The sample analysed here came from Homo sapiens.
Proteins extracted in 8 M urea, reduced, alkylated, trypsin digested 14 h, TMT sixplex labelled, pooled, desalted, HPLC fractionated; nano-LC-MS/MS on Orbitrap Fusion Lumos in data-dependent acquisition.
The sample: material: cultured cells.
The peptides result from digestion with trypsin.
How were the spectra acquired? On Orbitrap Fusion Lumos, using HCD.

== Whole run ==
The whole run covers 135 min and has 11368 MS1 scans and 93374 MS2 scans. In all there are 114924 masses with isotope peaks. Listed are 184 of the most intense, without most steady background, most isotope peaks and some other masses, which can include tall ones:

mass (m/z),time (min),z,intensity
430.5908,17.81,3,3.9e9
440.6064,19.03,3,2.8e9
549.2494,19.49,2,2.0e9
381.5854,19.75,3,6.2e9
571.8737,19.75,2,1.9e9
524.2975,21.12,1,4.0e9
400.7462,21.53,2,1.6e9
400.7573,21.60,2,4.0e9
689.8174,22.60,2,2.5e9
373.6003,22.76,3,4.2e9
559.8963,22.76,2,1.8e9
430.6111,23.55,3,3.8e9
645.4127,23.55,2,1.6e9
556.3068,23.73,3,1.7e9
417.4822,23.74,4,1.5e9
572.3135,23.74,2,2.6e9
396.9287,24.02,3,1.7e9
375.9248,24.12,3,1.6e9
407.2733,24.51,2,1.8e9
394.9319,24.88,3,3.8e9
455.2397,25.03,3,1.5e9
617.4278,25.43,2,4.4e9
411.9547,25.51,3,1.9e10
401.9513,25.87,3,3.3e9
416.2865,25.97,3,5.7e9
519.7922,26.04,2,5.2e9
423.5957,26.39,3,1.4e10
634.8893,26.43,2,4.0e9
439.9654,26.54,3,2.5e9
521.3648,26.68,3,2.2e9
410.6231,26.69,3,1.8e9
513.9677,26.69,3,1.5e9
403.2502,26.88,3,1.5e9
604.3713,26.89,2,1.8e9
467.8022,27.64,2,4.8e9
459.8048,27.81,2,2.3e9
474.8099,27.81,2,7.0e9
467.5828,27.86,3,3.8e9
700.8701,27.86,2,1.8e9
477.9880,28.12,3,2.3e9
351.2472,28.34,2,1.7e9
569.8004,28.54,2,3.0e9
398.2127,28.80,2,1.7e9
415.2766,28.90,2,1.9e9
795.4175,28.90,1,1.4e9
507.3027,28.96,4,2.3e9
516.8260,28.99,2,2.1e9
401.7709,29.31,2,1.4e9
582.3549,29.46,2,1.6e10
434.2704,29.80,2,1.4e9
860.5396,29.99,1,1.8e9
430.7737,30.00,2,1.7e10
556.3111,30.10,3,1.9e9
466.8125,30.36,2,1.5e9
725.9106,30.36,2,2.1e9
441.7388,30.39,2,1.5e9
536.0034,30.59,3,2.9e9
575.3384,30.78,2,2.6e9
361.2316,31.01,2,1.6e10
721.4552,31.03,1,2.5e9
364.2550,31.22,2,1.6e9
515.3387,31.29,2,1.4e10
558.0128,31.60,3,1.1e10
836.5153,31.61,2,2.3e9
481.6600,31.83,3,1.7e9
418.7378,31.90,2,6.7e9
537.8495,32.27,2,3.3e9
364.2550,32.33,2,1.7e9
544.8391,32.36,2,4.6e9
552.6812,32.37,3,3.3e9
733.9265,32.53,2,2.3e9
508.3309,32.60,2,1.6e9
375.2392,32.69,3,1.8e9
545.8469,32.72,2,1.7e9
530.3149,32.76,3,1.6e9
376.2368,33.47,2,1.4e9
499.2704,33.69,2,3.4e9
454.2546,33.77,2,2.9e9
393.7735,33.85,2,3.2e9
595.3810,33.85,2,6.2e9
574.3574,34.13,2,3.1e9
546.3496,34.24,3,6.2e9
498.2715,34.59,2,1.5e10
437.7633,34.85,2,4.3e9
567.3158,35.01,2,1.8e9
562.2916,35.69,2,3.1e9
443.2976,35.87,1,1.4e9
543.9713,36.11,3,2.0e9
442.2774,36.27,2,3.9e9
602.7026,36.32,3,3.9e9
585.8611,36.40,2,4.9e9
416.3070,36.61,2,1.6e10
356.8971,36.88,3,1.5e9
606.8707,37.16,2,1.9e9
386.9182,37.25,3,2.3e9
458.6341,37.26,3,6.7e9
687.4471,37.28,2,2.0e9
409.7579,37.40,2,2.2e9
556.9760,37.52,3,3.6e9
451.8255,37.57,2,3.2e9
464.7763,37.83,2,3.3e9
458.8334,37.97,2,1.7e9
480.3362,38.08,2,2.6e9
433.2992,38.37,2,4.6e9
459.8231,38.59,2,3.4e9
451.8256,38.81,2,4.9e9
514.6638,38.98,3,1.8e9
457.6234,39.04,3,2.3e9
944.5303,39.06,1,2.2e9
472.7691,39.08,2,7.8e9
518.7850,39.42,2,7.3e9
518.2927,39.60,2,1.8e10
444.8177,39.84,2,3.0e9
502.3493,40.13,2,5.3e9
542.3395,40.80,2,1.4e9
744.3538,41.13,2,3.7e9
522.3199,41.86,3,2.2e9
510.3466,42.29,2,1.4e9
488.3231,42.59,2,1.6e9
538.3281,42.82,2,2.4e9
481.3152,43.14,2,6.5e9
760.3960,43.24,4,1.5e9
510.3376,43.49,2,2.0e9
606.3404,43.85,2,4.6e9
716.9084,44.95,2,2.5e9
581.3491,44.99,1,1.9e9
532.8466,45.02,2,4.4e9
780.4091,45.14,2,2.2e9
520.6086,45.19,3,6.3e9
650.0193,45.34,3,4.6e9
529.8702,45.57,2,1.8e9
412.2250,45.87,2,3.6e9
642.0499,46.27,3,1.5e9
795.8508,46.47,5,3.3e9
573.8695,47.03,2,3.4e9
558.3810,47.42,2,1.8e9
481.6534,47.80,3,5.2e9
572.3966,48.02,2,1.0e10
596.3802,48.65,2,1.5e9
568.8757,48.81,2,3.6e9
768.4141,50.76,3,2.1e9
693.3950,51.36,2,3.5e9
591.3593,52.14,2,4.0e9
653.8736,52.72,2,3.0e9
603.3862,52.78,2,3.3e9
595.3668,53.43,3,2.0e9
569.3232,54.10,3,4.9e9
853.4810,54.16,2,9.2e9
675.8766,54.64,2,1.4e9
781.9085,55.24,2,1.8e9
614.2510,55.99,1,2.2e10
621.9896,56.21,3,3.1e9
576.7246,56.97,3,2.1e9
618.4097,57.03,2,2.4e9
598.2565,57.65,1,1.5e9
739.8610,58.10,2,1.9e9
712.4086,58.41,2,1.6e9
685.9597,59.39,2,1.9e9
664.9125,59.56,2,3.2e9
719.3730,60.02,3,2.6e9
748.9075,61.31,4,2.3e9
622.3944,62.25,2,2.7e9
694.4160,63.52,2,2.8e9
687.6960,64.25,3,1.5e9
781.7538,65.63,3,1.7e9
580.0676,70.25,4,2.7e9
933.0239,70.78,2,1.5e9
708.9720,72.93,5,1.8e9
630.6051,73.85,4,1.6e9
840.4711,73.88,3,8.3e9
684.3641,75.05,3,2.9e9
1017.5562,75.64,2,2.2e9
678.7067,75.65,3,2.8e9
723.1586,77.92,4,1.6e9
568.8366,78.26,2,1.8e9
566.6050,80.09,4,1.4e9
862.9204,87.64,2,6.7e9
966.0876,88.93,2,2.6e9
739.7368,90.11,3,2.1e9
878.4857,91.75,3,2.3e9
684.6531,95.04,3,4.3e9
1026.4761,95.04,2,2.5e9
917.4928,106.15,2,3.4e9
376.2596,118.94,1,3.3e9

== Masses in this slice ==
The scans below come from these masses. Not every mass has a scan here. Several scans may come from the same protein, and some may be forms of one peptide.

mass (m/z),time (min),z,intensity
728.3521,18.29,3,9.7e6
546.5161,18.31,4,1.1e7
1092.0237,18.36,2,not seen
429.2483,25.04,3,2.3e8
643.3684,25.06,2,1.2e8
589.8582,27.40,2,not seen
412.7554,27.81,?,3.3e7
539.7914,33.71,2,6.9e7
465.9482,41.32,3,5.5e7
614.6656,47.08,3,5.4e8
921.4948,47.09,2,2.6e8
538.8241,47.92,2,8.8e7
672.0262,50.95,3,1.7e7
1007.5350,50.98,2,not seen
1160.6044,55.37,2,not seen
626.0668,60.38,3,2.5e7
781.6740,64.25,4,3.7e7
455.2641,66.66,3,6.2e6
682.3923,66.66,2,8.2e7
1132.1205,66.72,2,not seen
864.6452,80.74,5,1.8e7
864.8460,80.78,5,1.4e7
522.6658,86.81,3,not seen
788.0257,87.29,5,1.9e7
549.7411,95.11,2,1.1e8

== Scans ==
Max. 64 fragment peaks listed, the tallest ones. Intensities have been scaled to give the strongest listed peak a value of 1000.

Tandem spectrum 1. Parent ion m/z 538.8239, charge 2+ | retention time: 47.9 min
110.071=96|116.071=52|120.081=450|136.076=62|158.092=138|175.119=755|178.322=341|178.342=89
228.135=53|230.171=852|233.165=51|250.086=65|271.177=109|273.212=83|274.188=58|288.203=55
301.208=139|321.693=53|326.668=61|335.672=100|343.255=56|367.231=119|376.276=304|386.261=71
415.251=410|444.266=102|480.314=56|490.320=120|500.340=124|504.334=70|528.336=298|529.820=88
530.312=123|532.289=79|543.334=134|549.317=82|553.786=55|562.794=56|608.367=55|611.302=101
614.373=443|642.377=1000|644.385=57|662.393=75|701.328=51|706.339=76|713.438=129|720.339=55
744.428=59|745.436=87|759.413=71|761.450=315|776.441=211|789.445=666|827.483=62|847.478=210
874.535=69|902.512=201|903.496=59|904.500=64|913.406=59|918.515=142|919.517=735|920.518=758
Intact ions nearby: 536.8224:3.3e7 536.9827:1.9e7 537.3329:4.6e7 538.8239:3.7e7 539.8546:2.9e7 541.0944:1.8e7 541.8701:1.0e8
Top hit: [TMT6plex]-ANINFLR 99%
Protein: DNA-directed RNA polymerase III subunit RPC1 (POLR3A, O14802)
Annotation: {"120.08": "imm. F", "158.09": "y1-17", "175.12": "y1", "228.14": "internal NI", "230.17": "tag ion", "271.18": "y2-17", "273.21": "a1", "288.20": "y2", "301.21": "b1", "415.25": "b2", "500.34": "a3", "528.34": "b3", "529.82": "p-18^2+", "530.31": "p-17^2+", "532.29": "y4-17", "549.32": "y4", "642.38": "b4", "662.39": "y5", "759.41": "y6-17", "761.45": "a5", "776.44": "y6", "789.45": "b5"}

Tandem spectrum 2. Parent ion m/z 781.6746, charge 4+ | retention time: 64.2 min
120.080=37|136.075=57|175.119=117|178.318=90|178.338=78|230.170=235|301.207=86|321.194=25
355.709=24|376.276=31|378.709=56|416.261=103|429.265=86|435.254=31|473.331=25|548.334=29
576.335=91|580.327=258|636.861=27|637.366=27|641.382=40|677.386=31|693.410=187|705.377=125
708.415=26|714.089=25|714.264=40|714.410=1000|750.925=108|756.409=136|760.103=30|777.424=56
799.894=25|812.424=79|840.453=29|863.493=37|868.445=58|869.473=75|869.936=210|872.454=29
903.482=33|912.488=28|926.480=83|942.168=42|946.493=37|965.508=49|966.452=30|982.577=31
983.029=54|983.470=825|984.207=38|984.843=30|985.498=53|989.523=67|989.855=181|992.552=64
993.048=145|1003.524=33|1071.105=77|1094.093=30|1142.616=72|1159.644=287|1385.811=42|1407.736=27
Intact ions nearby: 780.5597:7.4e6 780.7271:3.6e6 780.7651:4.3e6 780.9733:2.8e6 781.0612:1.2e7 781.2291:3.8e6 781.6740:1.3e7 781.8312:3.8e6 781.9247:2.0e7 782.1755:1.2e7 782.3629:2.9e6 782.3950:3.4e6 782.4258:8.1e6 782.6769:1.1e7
Top hit: [TMT6plex]-AQFEYDPAK[TMT6plex]DDLIPC[Carbamidomethyl]K[TMT6plex]EAGIR 99%
Protein: Peripheral plasma membrane protein CASK (CASK, O14936)
Annotation: {"120.08": "imm. F", "136.08": "imm. Y", "175.12": "y1", "230.17": "tag ion", "301.21": "b1", "416.26": "y4", "429.27": "b2", "548.33": "a3", "576.34": "b3", "580.33": "y8^2+", "636.86": "y9^2+", "637.37": "y9^2+ isotope", "641.38": "internal DPAK[TMT6plex]", "677.39": "a4", "693.41": "y10^2+", "705.38": "b4", "714.41": "y15^3+", "750.93": "y11^2+", "756.41": "internal PAK[TMT6plex]DD", "777.42": "p-17^4+", "812.42": "b10^2+", "868.45": "b5", "869.94": "b11^2+", "872.45": "internal PC[Carbamidomethyl]K[TMT6plex]EAG", "903.48": "b17^3+", "926.48": "b12^2+", "966.45": "b6-17", "983.03": "b13^2+", "983.47": "b6", "1071.11": "y15^2+", "1142.62": "y8-17", "1159.64": "y8", "1385.81": "y10"}

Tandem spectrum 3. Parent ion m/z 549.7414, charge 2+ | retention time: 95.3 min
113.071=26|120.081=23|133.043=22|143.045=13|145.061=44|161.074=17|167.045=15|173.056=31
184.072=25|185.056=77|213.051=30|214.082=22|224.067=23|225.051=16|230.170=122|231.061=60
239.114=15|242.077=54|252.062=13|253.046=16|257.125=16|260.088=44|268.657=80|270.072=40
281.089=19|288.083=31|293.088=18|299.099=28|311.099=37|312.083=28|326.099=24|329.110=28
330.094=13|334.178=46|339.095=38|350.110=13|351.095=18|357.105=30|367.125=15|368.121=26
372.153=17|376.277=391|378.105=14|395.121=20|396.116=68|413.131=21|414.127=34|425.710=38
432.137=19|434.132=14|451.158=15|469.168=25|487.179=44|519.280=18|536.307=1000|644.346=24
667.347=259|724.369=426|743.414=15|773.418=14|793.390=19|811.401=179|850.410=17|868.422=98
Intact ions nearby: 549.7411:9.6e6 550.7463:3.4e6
Top hit: no confident match

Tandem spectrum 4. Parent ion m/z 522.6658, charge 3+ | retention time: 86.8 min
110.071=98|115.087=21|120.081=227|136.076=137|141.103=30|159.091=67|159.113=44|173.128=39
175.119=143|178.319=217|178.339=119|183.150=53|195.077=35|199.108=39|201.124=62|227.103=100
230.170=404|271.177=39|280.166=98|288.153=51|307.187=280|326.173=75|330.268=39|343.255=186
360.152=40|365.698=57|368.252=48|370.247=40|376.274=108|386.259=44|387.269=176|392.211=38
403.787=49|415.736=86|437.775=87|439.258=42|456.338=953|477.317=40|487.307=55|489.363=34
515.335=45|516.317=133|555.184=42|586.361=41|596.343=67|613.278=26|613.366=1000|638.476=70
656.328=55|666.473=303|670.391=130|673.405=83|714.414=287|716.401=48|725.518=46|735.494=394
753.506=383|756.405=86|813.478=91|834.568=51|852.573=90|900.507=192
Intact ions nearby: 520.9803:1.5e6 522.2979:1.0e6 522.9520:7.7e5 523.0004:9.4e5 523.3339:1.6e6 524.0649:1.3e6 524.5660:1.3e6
Top hit: [TMT6plex]-LLPLSVTPEVLR 99%
Protein: Isoform 4 of Unconventional prefoldin RPB5 interactor 1 (URI1, O94763-4)
Annotation: {"173.13": "internal LS-28", "175.12": "y1", "199.11": "internal TP", "201.12": "internal LS", "227.10": "internal PE", "230.17": "tag ion", "271.18": "y2-17", "288.15": "internal SVT", "307.19": "y5^2+", "326.17": "internal PEV", "343.26": "b1", "370.25": "y3-17", "387.27": "y3", "456.34": "b2", "516.32": "y4", "596.34": "y5-17", "613.37": "y5", "638.48": "a4", "666.47": "b4", "714.41": "y6", "735.49": "b5-18", "753.51": "b5", "813.48": "y7", "834.57": "b6-18", "852.57": "b6", "900.51": "y8"}

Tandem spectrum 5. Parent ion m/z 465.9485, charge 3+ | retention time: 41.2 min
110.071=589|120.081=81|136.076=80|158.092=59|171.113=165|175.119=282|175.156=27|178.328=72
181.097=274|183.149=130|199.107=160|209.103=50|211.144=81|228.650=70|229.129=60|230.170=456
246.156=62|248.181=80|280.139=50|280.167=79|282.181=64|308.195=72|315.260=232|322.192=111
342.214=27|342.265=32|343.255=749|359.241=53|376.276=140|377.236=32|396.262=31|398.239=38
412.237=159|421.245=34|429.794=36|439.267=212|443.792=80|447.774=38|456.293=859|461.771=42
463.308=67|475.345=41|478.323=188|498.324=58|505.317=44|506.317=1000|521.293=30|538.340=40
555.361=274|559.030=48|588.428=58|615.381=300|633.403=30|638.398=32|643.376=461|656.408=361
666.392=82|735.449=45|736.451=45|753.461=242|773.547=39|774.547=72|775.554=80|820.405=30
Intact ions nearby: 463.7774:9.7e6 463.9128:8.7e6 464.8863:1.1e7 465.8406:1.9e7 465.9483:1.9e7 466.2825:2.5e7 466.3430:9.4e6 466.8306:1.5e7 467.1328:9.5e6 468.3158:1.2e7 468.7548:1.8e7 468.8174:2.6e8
Top hit: [TMT6plex]-LYHPTVPLAR 99%
Protein: Ribosomal oxygenase 2 (RIOX2, Q8IUF8)
Annotation: {"110.07": "imm. H", "136.08": "imm. Y", "158.09": "y1-17", "171.11": "internal PT-28", "175.12": "y1", "181.10": "internal PT-18", "183.15": "internal PL-28", "199.11": "internal PT", "211.14": "internal PL", "228.65": "y4^2+", "229.13": "y2-17", "230.17": "tag ion", "246.16": "y2", "282.18": "internal PLA", "315.26": "a1", "322.19": "b3^2+", "342.21": "y3-17", "343.26": "b1", "359.24": "y3", "377.24": "y7^2+", "412.24": "b5-18^2+", "421.25": "b5^2+", "439.27": "y4-17", "456.29": "y4", "461.77": "b6-18^2+", "478.32": "a2", "506.32": "b2", "538.34": "y5-17", "555.36": "y5", "615.38": "a3", "638.40": "y6-18", "643.38": "b3", "656.41": "y6", "735.45": "y7-18", "753.46": "y7"}

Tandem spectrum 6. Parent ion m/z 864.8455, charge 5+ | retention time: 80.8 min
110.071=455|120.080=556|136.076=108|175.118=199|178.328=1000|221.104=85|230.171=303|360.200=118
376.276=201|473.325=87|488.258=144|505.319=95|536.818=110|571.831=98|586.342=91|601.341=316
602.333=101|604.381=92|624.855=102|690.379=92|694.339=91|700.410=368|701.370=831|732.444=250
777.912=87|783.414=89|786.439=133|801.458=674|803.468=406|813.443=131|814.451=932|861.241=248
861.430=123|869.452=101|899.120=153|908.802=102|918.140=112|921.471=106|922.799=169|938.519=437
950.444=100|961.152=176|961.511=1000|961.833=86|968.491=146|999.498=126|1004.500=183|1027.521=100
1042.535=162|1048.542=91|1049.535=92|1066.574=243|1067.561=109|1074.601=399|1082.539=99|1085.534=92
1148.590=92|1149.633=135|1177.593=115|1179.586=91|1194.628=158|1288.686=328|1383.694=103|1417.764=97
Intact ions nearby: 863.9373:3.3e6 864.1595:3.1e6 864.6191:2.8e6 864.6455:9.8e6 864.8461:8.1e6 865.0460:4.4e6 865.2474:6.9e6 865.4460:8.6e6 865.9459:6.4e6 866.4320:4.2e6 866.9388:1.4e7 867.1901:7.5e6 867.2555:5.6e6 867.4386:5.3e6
Top hit: [TMT6plex]-LNEDIFIVDQHATDEK[TMT6plex]YNFEMLQQHTVLQGQR as its M+2 isotope 95%
Protein: Mismatch repair endonuclease PMS2 (PMS2, P54278)
Annotation: {"110.07": "imm. H", "120.08": "imm. F", "136.08": "imm. Y", "175.12": "y1", "230.17": "tag ion", "360.20": "y3", "488.26": "y4", "586.34": "b3", "601.34": "y5", "602.33": "internal DEK[TMT6plex]", "700.41": "y6", "701.37": "b4", "801.46": "y7", "814.45": "b5", "938.52": "y8", "961.51": "b6", "1004.50": "b21^3+", "1049.54": "y9-17", "1066.57": "y9", "1074.60": "b7", "1177.59": "y10-17", "1194.63": "y10", "1288.69": "b9"}

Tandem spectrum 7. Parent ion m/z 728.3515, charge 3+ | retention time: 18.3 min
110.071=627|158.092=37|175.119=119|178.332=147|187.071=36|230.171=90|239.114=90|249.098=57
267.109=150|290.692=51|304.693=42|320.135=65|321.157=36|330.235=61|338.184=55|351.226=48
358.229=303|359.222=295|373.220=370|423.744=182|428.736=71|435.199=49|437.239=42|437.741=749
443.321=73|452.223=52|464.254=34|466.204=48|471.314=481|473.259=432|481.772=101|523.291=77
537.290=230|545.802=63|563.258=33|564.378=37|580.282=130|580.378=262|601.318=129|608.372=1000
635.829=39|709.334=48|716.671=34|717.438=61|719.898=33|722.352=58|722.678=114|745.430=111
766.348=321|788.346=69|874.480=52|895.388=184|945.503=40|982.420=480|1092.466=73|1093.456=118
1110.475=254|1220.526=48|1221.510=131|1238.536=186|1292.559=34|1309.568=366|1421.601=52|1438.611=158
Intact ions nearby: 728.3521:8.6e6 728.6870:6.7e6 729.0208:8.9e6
Top hit: [TMT6plex]-QLHHEAQQSEGEQNYR 99%
Protein: Mismatch repair endonuclease PMS2 (PMS2, P54278)
Annotation: {"110.07": "imm. H", "158.09": "y1-17", "175.12": "y1", "187.07": "internal EG", "230.17": "tag ion", "239.11": "internal HE-28", "249.10": "internal HE-18", "267.11": "internal HE", "304.69": "b3^2+", "321.16": "y2-17", "330.24": "a1", "338.18": "y2", "358.23": "b1", "373.22": "b4^2+", "428.74": "b5-18^2+", "435.20": "y3-17", "437.74": "b5^2+", "443.32": "a2", "452.22": "y3", "464.25": "b6-18^2+", "466.20": "internal HEAQ", "471.31": "b2", "473.26": "b6^2+", "537.29": "b7^2+", "563.26": "y4-17", "580.28": "y4", "580.38": "a3", "601.32": "b8^2+", "608.37": "b3", "635.83": "b9-18^2+", "709.33": "y5", "717.44": "a4", "722.35": "p-18^3+", "722.68": "p-17^3+", "745.43": "b4", "766.35": "y6", "788.35": "y13^2+", "874.48": "b5", "895.39": "y7", "945.50": "b6", "982.42": "y8", "1092.47": "y9-18", "1093.46": "y9-17", "1110.48": "y9", "1220.53": "y10-18", "1221.51": "y10-17", "1238.54": "y10", "1292.56": "y11-17", "1309.57": "y11", "1421.60": "y12-17", "1438.61": "y12"}

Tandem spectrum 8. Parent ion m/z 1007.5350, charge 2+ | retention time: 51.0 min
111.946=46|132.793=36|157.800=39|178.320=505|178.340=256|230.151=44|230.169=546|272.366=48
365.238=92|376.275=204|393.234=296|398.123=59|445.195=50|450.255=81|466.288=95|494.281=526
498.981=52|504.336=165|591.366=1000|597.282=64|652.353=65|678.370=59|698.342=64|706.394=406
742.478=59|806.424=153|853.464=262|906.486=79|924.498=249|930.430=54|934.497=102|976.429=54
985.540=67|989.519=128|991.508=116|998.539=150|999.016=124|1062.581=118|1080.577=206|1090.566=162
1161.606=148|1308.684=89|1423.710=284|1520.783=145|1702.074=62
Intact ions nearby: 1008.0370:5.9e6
Top hit: [TMT6plex]-YTPSQQGVAFN[Deamidated]SGAK[TMT6plex] 99%
Protein: SNW domain-containing protein 1 (SNW1, Q13573)
Annotation: {"230.17": "tag ion", "365.24": "a1", "376.28": "y1", "393.23": "b1", "466.29": "a2", "494.28": "b2", "504.34": "y3", "591.37": "y4", "678.37": "b4", "706.39": "y5", "806.42": "b5", "853.46": "y6", "906.49": "y7-18", "924.50": "y7", "934.50": "b6", "991.51": "b7", "998.54": "p-18^2+", "999.02": "p-17^2+", "1062.58": "y9-18", "1080.58": "y9", "1090.57": "b8", "1161.61": "b9", "1308.68": "b10", "1423.71": "b11", "1520.78": "y13"}

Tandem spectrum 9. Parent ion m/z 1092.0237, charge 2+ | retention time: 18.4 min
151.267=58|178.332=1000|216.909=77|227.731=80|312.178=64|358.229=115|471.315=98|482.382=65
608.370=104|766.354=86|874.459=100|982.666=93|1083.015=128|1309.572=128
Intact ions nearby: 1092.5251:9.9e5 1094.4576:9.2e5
Same neutral mass as scan 7, in a different charge state and at about the same time. Recurring here: scan 7's b1, b2, b3, y6 and y11.
Top hit: [TMT6plex]-QLHHEAQQSEGEQNYR 90%
Protein: Mismatch repair endonuclease PMS2 (PMS2, P54278)
Annotation: {"358.23": "b1", "471.32": "b2", "608.37": "b3", "766.35": "y6", "874.46": "b5", "1083.02": "p-18^2+", "1309.57": "y11"}

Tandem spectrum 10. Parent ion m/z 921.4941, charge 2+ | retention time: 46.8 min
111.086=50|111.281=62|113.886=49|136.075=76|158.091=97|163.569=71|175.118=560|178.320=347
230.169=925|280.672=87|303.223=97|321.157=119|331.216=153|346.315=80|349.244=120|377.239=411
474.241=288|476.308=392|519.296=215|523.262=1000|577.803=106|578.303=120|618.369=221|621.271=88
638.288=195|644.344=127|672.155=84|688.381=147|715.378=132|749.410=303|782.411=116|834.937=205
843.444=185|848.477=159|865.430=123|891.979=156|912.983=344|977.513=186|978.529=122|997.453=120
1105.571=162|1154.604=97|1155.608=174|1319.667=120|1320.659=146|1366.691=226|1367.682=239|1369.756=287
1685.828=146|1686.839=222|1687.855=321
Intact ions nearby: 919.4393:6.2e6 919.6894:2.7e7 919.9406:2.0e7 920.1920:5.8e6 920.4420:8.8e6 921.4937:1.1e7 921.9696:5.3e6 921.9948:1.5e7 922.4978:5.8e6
Top hit: [TMT6plex]-FVPDK[TMT6plex]EFSGSDR 90%
Protein: SNW domain-containing protein 1 (SNW1, Q13573)
Annotation: {"158.09": "y1-17", "175.12": "y1", "230.17": "tag ion", "349.24": "a1", "377.24": "b1", "476.31": "b2", "577.80": "y8^2+", "578.30": "y8^2+ isotope", "688.38": "b4", "912.98": "p-17^2+", "1154.60": "y8", "1366.69": "y10"}

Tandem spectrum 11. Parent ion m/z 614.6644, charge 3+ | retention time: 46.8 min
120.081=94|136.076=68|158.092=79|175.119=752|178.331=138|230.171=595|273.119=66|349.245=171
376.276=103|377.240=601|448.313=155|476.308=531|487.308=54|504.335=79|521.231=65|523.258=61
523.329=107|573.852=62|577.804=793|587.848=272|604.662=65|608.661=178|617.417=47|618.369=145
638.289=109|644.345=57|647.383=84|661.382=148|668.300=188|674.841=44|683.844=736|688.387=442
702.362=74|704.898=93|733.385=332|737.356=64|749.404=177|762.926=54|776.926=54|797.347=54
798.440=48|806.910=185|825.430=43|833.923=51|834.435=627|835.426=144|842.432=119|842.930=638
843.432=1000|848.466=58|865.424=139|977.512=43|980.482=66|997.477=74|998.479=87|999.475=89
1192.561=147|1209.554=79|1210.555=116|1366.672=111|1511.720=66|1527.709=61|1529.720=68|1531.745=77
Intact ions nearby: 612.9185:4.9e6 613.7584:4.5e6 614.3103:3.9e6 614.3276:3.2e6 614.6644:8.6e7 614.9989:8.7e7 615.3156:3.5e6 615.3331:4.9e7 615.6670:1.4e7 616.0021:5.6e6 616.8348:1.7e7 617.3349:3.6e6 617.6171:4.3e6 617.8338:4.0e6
The same neutral mass as scan 10, in a different charge state and at about the same time. The peaks in common include that scan's b1, b2, b4, y1, y8^2+ and y10.
Top hit: [TMT6plex]-FVPDK[TMT6plex]EFSGSDR 99%
Protein: SNW domain-containing protein 1 (SNW1, Q13573)
Annotation: {"120.08": "imm. F", "158.09": "y1-17", "175.12": "y1", "230.17": "tag ion", "273.12": "y2-17", "349.25": "a1", "377.24": "b1", "448.31": "a2", "476.31": "b2", "487.31": "internal K[TMT6plex]E", "521.23": "y5", "523.33": "b5^2+", "577.80": "y8^2+", "587.85": "b6^2+", "608.66": "p-18^3+", "661.38": "b7^2+", "668.30": "y6", "674.84": "y10-18^2+", "683.84": "y10^2+", "688.39": "b4", "704.90": "b8^2+", "733.39": "y11^2+", "749.40": "internal DK[TMT6plex]EF", "776.93": "b10^2+", "797.35": "y7", "825.43": "b11-18^2+", "834.44": "b11^2+", "1366.67": "y10"}

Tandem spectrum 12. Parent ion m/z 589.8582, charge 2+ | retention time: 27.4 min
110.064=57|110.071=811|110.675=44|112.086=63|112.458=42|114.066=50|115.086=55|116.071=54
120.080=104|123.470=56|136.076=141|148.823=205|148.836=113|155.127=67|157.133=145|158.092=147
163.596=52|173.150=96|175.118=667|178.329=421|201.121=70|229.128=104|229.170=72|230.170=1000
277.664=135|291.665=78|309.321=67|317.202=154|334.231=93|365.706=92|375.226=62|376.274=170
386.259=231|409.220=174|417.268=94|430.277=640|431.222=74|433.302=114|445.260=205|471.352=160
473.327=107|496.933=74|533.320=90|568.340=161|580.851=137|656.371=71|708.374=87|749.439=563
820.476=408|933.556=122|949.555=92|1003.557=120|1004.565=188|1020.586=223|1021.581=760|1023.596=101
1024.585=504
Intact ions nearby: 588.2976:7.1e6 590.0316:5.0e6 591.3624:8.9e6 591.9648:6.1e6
Top hit: IK[TMT6plex]YDAIAR 98%
Protein: SNW domain-containing protein 1 (SNW1, Q13573)
Annotation: {"112.09": "imm. R-17", "136.08": "imm. Y", "158.09": "y1-17", "175.12": "y1", "229.13": "y2-17", "230.17": "tag ion", "375.23": "b4^2+", "430.28": "y4", "471.35": "b2", "533.32": "y7^2+", "580.85": "p-18^2+", "708.37": "y6", "749.44": "b4", "820.48": "b5", "933.56": "b6"}

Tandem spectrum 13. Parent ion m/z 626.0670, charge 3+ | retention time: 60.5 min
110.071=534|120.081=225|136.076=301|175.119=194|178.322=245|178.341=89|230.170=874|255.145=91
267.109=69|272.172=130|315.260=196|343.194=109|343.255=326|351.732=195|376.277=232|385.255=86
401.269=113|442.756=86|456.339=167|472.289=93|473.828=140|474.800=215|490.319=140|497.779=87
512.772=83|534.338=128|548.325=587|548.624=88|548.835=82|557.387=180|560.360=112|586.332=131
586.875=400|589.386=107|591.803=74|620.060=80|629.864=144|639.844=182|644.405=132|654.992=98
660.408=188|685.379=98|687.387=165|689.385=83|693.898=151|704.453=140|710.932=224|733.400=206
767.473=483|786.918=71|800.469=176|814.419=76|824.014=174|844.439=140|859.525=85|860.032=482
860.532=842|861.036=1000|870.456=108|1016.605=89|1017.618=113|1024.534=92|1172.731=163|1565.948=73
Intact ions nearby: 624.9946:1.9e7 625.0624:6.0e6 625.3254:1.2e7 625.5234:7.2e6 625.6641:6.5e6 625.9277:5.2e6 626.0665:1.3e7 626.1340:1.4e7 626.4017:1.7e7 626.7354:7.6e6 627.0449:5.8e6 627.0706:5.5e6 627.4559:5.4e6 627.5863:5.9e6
Top hit: [TMT6plex]-ILTFPEK[TMT6plex]VNK[TMT6plex] 99%
Protein: DNA-directed RNA polymerase III subunit RPC1 (POLR3A, O14802)
Annotation: {"120.08": "imm. F", "230.17": "tag ion", "315.26": "a1", "343.26": "b1", "376.28": "y1", "456.34": "b2", "473.83": "y4^2+", "490.32": "y2", "557.39": "b3", "586.88": "y6^2+", "589.39": "y3", "620.06": "p-18^3+", "644.41": "b7^2+", "660.41": "y7^2+", "704.45": "b4", "710.93": "y8^2+", "767.47": "y9^2+", "1172.73": "y6"}

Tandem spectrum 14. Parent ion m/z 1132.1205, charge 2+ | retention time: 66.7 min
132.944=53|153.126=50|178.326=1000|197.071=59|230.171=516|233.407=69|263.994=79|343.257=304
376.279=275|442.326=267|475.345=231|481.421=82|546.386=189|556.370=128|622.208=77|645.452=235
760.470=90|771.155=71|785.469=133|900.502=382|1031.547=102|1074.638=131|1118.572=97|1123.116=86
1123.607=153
Top hit: [TMT6plex]-LVNTQDMSASQVDVAVK[TMT6plex] 99%
Protein: Mismatch repair endonuclease PMS2 (PMS2, P54278)
Annotation: {"230.17": "tag ion", "343.26": "b1", "376.28": "y1", "442.33": "b2", "475.35": "y2", "546.39": "y3", "556.37": "b3", "645.45": "y4", "760.47": "y5", "785.47": "b5", "900.50": "b6", "1031.55": "b7", "1074.64": "y8", "1118.57": "b8", "1123.12": "p-18^2+", "1123.61": "p-17^2+"}

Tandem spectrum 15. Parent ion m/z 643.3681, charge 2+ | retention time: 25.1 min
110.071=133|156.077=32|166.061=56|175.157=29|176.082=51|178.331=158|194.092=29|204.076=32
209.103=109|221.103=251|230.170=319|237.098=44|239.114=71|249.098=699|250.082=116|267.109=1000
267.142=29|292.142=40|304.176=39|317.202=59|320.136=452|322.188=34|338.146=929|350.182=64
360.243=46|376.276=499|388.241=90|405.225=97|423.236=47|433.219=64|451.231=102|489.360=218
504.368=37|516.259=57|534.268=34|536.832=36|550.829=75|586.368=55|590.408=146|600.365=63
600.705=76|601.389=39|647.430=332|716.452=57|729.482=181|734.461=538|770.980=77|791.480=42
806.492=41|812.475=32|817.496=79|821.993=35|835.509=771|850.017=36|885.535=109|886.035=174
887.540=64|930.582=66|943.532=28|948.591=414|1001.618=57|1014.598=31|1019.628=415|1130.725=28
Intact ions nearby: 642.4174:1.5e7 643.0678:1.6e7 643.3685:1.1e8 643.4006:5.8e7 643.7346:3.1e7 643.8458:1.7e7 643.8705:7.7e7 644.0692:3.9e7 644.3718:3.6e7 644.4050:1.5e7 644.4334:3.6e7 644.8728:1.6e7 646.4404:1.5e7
Top hit: EHALTSGTIK[TMT6plex] 99%
Protein: Elongin-C (ELOC, Q15369)
Annotation: {"110.07": "imm. H", "209.10": "internal HA", "230.17": "tag ion", "239.11": "a2", "249.10": "b2-18", "267.11": "b2", "320.14": "b3-18", "322.19": "internal HAL", "338.15": "b3", "376.28": "y1", "423.24": "a4", "433.22": "b4-18", "451.23": "b4", "489.36": "y2", "534.27": "b5-18", "590.41": "y3", "647.43": "y4", "716.45": "y5-18", "734.46": "y5", "817.50": "y6-18", "835.51": "y6", "930.58": "y7-18", "948.59": "y7", "1001.62": "y8-18", "1019.63": "y8"}

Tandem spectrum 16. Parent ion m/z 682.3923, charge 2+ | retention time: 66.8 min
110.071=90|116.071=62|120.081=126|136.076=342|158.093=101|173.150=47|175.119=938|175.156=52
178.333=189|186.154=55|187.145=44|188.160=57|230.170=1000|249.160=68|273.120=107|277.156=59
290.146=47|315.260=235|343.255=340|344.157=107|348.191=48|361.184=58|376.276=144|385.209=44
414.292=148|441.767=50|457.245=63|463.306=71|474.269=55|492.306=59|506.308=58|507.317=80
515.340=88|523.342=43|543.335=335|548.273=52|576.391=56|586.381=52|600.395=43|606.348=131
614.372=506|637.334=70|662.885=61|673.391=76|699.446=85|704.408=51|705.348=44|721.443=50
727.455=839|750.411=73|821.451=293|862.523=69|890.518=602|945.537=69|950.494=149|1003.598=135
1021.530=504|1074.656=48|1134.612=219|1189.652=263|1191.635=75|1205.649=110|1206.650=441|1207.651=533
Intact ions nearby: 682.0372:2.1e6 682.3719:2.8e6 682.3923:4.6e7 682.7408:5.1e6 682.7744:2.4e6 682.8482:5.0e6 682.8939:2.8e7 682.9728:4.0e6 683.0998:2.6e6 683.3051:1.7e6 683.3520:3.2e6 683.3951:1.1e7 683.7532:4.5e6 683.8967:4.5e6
Top hit: [TMT6plex]-LAEALYIADR 99%
Protein: SNW domain-containing protein 1 (SNW1, Q13573)
Annotation: {"136.08": "imm. Y", "158.09": "y1-17", "175.12": "y1", "230.17": "tag ion", "249.16": "internal LY-28", "273.12": "y2-17", "277.16": "internal LY", "290.15": "y2", "315.26": "a1", "343.26": "b1", "344.16": "y3-17", "348.19": "internal ALY", "361.18": "y3", "385.21": "internal AEAL", "414.29": "b2", "457.25": "y4-17", "474.27": "y4", "515.34": "a3", "543.34": "b3", "614.37": "b4", "637.33": "y5", "673.39": "p-18^2+", "727.46": "b5", "750.41": "y6", "821.45": "y7", "862.52": "a6", "890.52": "b6", "950.49": "y8", "1003.60": "b7", "1021.53": "y9"}

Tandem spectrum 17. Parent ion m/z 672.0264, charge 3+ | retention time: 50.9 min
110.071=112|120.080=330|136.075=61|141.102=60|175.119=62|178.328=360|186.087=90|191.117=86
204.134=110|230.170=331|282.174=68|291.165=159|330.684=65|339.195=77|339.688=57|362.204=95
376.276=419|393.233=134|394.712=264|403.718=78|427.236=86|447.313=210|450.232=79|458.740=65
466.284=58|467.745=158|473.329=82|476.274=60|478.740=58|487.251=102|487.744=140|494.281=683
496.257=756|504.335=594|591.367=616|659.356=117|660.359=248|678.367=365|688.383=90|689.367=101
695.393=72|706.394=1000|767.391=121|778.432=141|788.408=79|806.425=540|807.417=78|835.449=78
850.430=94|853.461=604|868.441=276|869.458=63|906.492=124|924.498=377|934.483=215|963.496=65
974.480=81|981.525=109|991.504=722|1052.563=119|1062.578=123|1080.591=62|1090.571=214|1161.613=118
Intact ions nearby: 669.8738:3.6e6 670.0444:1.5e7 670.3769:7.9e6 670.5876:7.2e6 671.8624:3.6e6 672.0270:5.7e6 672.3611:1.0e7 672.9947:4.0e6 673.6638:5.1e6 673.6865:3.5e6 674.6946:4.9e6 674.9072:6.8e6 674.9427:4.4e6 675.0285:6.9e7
The same neutral mass as scan 8, at another charge and at about the same time. The peaks in common include scan 8's b9, y1, y3, y4, y5, y6, y7 and y9.
Top hit: [TMT6plex]-YTPSQQGVAFN[Deamidated]SGAK[TMT6plex] 99%
Protein: SNW domain-containing protein 1 (SNW1, Q13573)
Annotation: {"120.08": "imm. F", "136.08": "imm. Y", "186.09": "internal QG", "230.17": "tag ion", "376.28": "y1", "393.23": "b1", "427.24": "y6^2+", "447.31": "y2", "466.28": "a2", "476.27": "b2-18", "494.28": "b2", "504.34": "y3", "591.37": "y4", "660.36": "b4-18", "678.37": "b4", "688.38": "y5-18", "689.37": "y5-17", "706.39": "y5", "778.43": "a5", "788.41": "b5-18", "806.43": "b5", "835.45": "y6-18", "853.46": "y6", "906.49": "y7-18", "924.50": "y7", "934.48": "b6", "974.48": "b7-17", "991.50": "b7", "1062.58": "y9-18", "1080.59": "y9", "1090.57": "b8", "1161.61": "b9"}

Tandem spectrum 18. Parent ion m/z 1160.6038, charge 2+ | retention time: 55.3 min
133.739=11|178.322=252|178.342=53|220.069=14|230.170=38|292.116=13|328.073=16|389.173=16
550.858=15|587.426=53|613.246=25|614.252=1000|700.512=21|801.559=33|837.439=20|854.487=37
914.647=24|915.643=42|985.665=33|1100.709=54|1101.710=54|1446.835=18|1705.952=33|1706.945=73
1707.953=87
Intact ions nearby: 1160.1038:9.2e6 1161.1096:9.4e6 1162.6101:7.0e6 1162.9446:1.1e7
Top hit: none found

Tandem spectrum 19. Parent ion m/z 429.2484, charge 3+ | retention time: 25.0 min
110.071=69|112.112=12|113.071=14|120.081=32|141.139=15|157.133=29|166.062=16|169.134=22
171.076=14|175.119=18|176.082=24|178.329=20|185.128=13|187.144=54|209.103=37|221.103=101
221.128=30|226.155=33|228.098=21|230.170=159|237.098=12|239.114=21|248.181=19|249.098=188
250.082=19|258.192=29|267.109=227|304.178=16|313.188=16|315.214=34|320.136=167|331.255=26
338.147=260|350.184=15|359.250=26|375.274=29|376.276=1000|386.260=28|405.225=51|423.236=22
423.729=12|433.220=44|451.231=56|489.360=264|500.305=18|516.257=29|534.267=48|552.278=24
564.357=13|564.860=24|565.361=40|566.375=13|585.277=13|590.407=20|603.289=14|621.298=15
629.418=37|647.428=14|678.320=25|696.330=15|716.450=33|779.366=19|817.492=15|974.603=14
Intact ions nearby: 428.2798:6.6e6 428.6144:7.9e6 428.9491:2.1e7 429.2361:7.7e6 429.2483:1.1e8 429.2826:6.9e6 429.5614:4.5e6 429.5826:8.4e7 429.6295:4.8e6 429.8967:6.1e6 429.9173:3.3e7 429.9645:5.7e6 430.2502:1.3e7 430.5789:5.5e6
The same neutral mass as scan 15, at another charge and at about the same time. The peaks in common include that scan's b2, b3, b4, y1, y2, y3 and y4.
Top hit: EHALTSGTIK[TMT6plex] 99%
Protein: Elongin-C (ELOC, Q15369)
Annotation: {"110.07": "imm. H", "157.13": "internal AL-28", "185.13": "internal AL", "209.10": "internal HA", "230.17": "tag ion", "239.11": "a2", "249.10": "b2-18", "267.11": "b2", "315.21": "y4-18^2+", "320.14": "b3-18", "338.15": "b3", "359.25": "y1-17", "376.28": "y1", "423.24": "a4", "433.22": "b4-18", "451.23": "b4", "489.36": "y2", "534.27": "b5-18", "552.28": "b5", "590.41": "y3", "621.30": "b6-18", "629.42": "y4-18", "647.43": "y4", "678.32": "b7-18", "696.33": "b7", "716.45": "y5-18", "779.37": "b8-18", "817.49": "y6-18"}

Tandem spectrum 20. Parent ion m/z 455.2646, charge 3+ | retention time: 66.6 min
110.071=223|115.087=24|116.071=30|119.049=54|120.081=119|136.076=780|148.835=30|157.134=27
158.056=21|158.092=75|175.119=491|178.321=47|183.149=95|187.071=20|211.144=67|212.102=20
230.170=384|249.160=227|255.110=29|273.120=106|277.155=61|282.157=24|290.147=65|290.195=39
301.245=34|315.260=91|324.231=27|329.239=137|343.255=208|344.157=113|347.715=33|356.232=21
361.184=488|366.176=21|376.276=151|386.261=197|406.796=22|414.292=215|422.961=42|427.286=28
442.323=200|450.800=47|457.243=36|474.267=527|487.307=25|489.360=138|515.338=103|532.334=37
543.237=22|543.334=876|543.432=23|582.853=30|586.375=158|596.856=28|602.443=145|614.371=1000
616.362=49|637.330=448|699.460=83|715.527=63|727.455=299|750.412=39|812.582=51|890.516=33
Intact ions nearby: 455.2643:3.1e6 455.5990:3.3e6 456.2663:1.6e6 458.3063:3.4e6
Same neutral mass as scan 16, in a different charge state and at about the same time. The peaks in common include scan 16's b5, b6, y1, y2, y3, y4, y5 and y6.
Top hit: [TMT6plex]-LAEALYIADR 99%
Protein: SNW domain-containing protein 1 (SNW1, Q13573)
Annotation: {"136.08": "imm. Y", "158.09": "y1-17", "175.12": "y1", "187.07": "internal AD", "230.17": "tag ion", "249.16": "internal LY-28", "273.12": "y2-17", "277.16": "internal LY", "290.15": "y2", "315.26": "a1", "343.26": "b1", "344.16": "y3-17", "361.18": "y3", "414.29": "b2", "457.24": "y4-17", "474.27": "y4", "515.34": "a3", "543.33": "b3", "586.38": "a4", "614.37": "b4", "637.33": "y5", "699.46": "a5", "727.46": "b5", "750.41": "y6", "890.52": "b6"}

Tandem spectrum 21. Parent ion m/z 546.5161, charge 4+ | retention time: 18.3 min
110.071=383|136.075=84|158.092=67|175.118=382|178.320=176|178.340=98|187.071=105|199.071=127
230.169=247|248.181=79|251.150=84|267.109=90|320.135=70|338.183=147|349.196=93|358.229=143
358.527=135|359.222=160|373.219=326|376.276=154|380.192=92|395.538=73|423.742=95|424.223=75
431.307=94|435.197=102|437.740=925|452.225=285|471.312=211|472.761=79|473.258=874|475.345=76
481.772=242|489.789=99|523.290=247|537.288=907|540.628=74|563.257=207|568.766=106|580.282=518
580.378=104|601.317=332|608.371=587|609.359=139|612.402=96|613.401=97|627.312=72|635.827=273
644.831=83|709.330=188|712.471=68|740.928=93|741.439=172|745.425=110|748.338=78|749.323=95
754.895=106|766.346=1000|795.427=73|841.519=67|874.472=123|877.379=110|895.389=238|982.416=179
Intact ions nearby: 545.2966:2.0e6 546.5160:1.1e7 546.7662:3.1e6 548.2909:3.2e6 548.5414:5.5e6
Same neutral mass as scan 9, in a different charge state and at about the same time. Recurring here: scan 9's b1, b2, b3, b5 and y6.
Top hit: [TMT6plex]-QLHHEAQQSEGEQNYR 99%
Protein: Mismatch repair endonuclease PMS2 (PMS2, P54278)
Annotation: {"110.07": "imm. H", "136.08": "imm. Y", "158.09": "y1-17", "175.12": "y1", "187.07": "internal EG", "230.17": "tag ion", "251.15": "internal LH", "267.11": "internal HE", "338.18": "y2", "358.23": "b1", "358.53": "b7^3+", "373.22": "b4^2+", "435.20": "y3-17", "437.74": "b5^2+", "452.23": "y3", "471.31": "b2", "473.26": "b6^2+", "537.29": "b7^2+", "563.26": "y4-17", "580.28": "y4", "580.38": "a3", "601.32": "b8^2+", "608.37": "b3", "635.83": "b9-18^2+", "644.83": "b9^2+", "709.33": "y5", "745.43": "b4", "748.34": "y6-18", "749.32": "y6-17", "766.35": "y6", "874.47": "b5", "877.38": "y7-18", "895.39": "y7", "982.42": "y8"}

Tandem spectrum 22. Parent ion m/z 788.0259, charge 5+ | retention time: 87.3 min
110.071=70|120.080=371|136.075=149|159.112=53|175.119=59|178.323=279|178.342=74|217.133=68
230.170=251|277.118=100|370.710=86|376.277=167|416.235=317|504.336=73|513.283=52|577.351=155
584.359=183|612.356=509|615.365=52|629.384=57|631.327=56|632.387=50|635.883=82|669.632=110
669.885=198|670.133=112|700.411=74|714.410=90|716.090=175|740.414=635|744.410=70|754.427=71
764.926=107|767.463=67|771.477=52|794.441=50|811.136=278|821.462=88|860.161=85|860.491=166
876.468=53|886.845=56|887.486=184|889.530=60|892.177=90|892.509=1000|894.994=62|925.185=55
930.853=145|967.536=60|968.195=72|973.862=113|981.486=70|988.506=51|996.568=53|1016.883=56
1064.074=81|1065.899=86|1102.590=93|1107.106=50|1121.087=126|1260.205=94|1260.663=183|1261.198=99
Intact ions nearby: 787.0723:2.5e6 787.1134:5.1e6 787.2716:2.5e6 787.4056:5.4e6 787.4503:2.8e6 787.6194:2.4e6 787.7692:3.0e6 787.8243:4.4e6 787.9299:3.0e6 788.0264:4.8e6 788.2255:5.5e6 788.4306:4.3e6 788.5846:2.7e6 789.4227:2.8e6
Top hit: [TMT6plex]-EGPVQFEEDPFGLDK[TMT6plex]FLEEAK[TMT6plex]QHGGSK[TMT6plex] as its M+1 isotope 99%
Protein: SNW domain-containing protein 1 (SNW1, Q13573)
Annotation: {"110.07": "imm. H", "120.08": "imm. F", "230.17": "tag ion", "277.12": "internal FE", "376.28": "y1", "416.24": "b2", "513.28": "b3", "577.35": "y4", "584.36": "a4", "612.36": "b4", "635.88": "y8^2+", "700.41": "y9^2+", "714.41": "y5", "716.09": "y13^3+", "740.41": "b5", "754.43": "y14^3+", "764.93": "y10^2+", "811.14": "y16^3+", "821.46": "y11^2+", "860.16": "y17^3+", "860.49": "y17^3+ isotope", "887.49": "b6", "892.51": "y18^3+", "894.99": "y12^2+", "930.85": "y19^3+", "973.86": "y20^3+", "1016.88": "y21^3+", "1065.90": "y22^3+"}

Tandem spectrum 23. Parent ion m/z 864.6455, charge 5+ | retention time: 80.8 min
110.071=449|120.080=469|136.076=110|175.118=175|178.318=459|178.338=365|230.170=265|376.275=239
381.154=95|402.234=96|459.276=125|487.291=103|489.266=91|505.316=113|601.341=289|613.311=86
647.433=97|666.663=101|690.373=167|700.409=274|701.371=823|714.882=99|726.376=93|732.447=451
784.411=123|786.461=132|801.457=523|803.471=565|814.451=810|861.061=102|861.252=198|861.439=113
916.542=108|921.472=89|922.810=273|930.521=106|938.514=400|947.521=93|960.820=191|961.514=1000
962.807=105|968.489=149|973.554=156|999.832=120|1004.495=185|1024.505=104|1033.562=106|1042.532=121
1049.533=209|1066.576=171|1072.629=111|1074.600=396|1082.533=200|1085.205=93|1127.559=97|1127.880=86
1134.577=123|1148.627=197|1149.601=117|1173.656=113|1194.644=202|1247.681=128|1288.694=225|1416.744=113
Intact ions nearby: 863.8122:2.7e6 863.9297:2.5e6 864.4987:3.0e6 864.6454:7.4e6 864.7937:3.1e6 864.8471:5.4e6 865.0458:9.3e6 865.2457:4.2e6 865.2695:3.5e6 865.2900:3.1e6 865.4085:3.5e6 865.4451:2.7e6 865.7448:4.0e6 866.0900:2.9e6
Top hit: [TMT6plex]-LNEDIFIVDQHATDEK[TMT6plex]YNFEMLQQHTVLQGQR as its M+1 isotope 98%
Protein: Mismatch repair endonuclease PMS2 (PMS2, P54278)
Annotation: {"110.07": "imm. H", "120.08": "imm. F", "136.08": "imm. Y", "175.12": "y1", "230.17": "tag ion", "381.15": "internal DQH", "489.27": "internal DIFI", "601.34": "y5", "700.41": "y6", "701.37": "b4", "784.41": "y13^2+", "801.46": "y7", "814.45": "b5", "921.47": "y8-17", "938.51": "y8", "960.82": "b20^3+", "961.51": "b6", "1004.50": "b21^3+", "1049.53": "y9-17", "1066.58": "y9", "1074.60": "b7", "1127.56": "b24^3+", "1173.66": "b8", "1194.64": "y10", "1288.69": "b9", "1416.74": "b10"}

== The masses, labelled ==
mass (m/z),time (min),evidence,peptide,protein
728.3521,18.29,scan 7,[TMT6plex]-QLHHEAQQSEGEQNYR,PMS2
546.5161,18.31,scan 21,[TMT6plex]-QLHHEAQQSEGEQNYR,PMS2
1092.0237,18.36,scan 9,[TMT6plex]-QLHHEAQQSEGEQNYR,PMS2
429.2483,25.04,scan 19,EHALTSGTIK[TMT6plex],ELOC
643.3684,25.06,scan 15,EHALTSGTIK[TMT6plex],ELOC
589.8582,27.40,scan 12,IK[TMT6plex]YDAIAR,SNW1
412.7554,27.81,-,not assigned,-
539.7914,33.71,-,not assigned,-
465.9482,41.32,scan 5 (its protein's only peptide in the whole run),[TMT6plex]-LYHPTVPLAR,RIOX2 (rests on one peptide)
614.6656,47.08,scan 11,[TMT6plex]-FVPDK[TMT6plex]EFSGSDR,SNW1
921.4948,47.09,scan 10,[TMT6plex]-FVPDK[TMT6plex]EFSGSDR,SNW1
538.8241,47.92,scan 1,[TMT6plex]-ANINFLR,POLR3A
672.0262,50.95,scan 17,[TMT6plex]-YTPSQQGVAFN[Deamidated]SGAK[TMT6plex],SNW1
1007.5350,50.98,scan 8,[TMT6plex]-YTPSQQGVAFN[Deamidated]SGAK[TMT6plex],SNW1
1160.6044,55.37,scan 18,not assigned,-
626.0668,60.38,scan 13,[TMT6plex]-ILTFPEK[TMT6plex]VNK[TMT6plex],POLR3A
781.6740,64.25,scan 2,[TMT6plex]-AQFEYDPAK[TMT6plex]DDLIPC[Carbamidomethyl]K[TMT6plex]EAGIR,CASK
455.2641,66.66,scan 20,[TMT6plex]-LAEALYIADR,SNW1
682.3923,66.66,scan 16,[TMT6plex]-LAEALYIADR,SNW1
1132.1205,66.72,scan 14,[TMT6plex]-LVNTQDMSASQVDVAVK[TMT6plex],PMS2
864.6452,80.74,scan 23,[TMT6plex]-LNEDIFIVDQHATDEK[TMT6plex]YNFEMLQQHTVLQGQR as its M+1 isotope,PMS2
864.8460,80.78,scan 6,[TMT6plex]-LNEDIFIVDQHATDEK[TMT6plex]YNFEMLQQHTVLQGQR as its M+2 isotope,PMS2
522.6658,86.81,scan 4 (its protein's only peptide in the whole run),[TMT6plex]-LLPLSVTPEVLR,URI1 (rests on one peptide)
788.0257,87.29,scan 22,[TMT6plex]-EGPVQFEEDPFGLDK[TMT6plex]FLEEAK[TMT6plex]QHGGSK[TMT6plex] as its M+1 isotope,SNW1
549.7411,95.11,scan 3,not assigned,-

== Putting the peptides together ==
- Scans 1 and 13: 2 peptides of DNA-directed RNA polymerase III subunit RPC1 (POLR3A, O14802). These scans cover residues 389-405 of its 1390 residues.
- Scans 6, 7, 9, 14, 21 and 23: 3 peptides of Mismatch repair endonuclease PMS2 (PMS2, P54278). These scans cover residues 594-610, 631-646 and 691-722 of its 862 residues.
- Scans 8, 10, 11, 12, 16, 17, 20 and 22: 5 peptides of SNW domain-containing protein 1 (SNW1, Q13573). These scans cover residues 96-103, 179-193, 287-296, 472-483 and 489-515 of its 536 residues.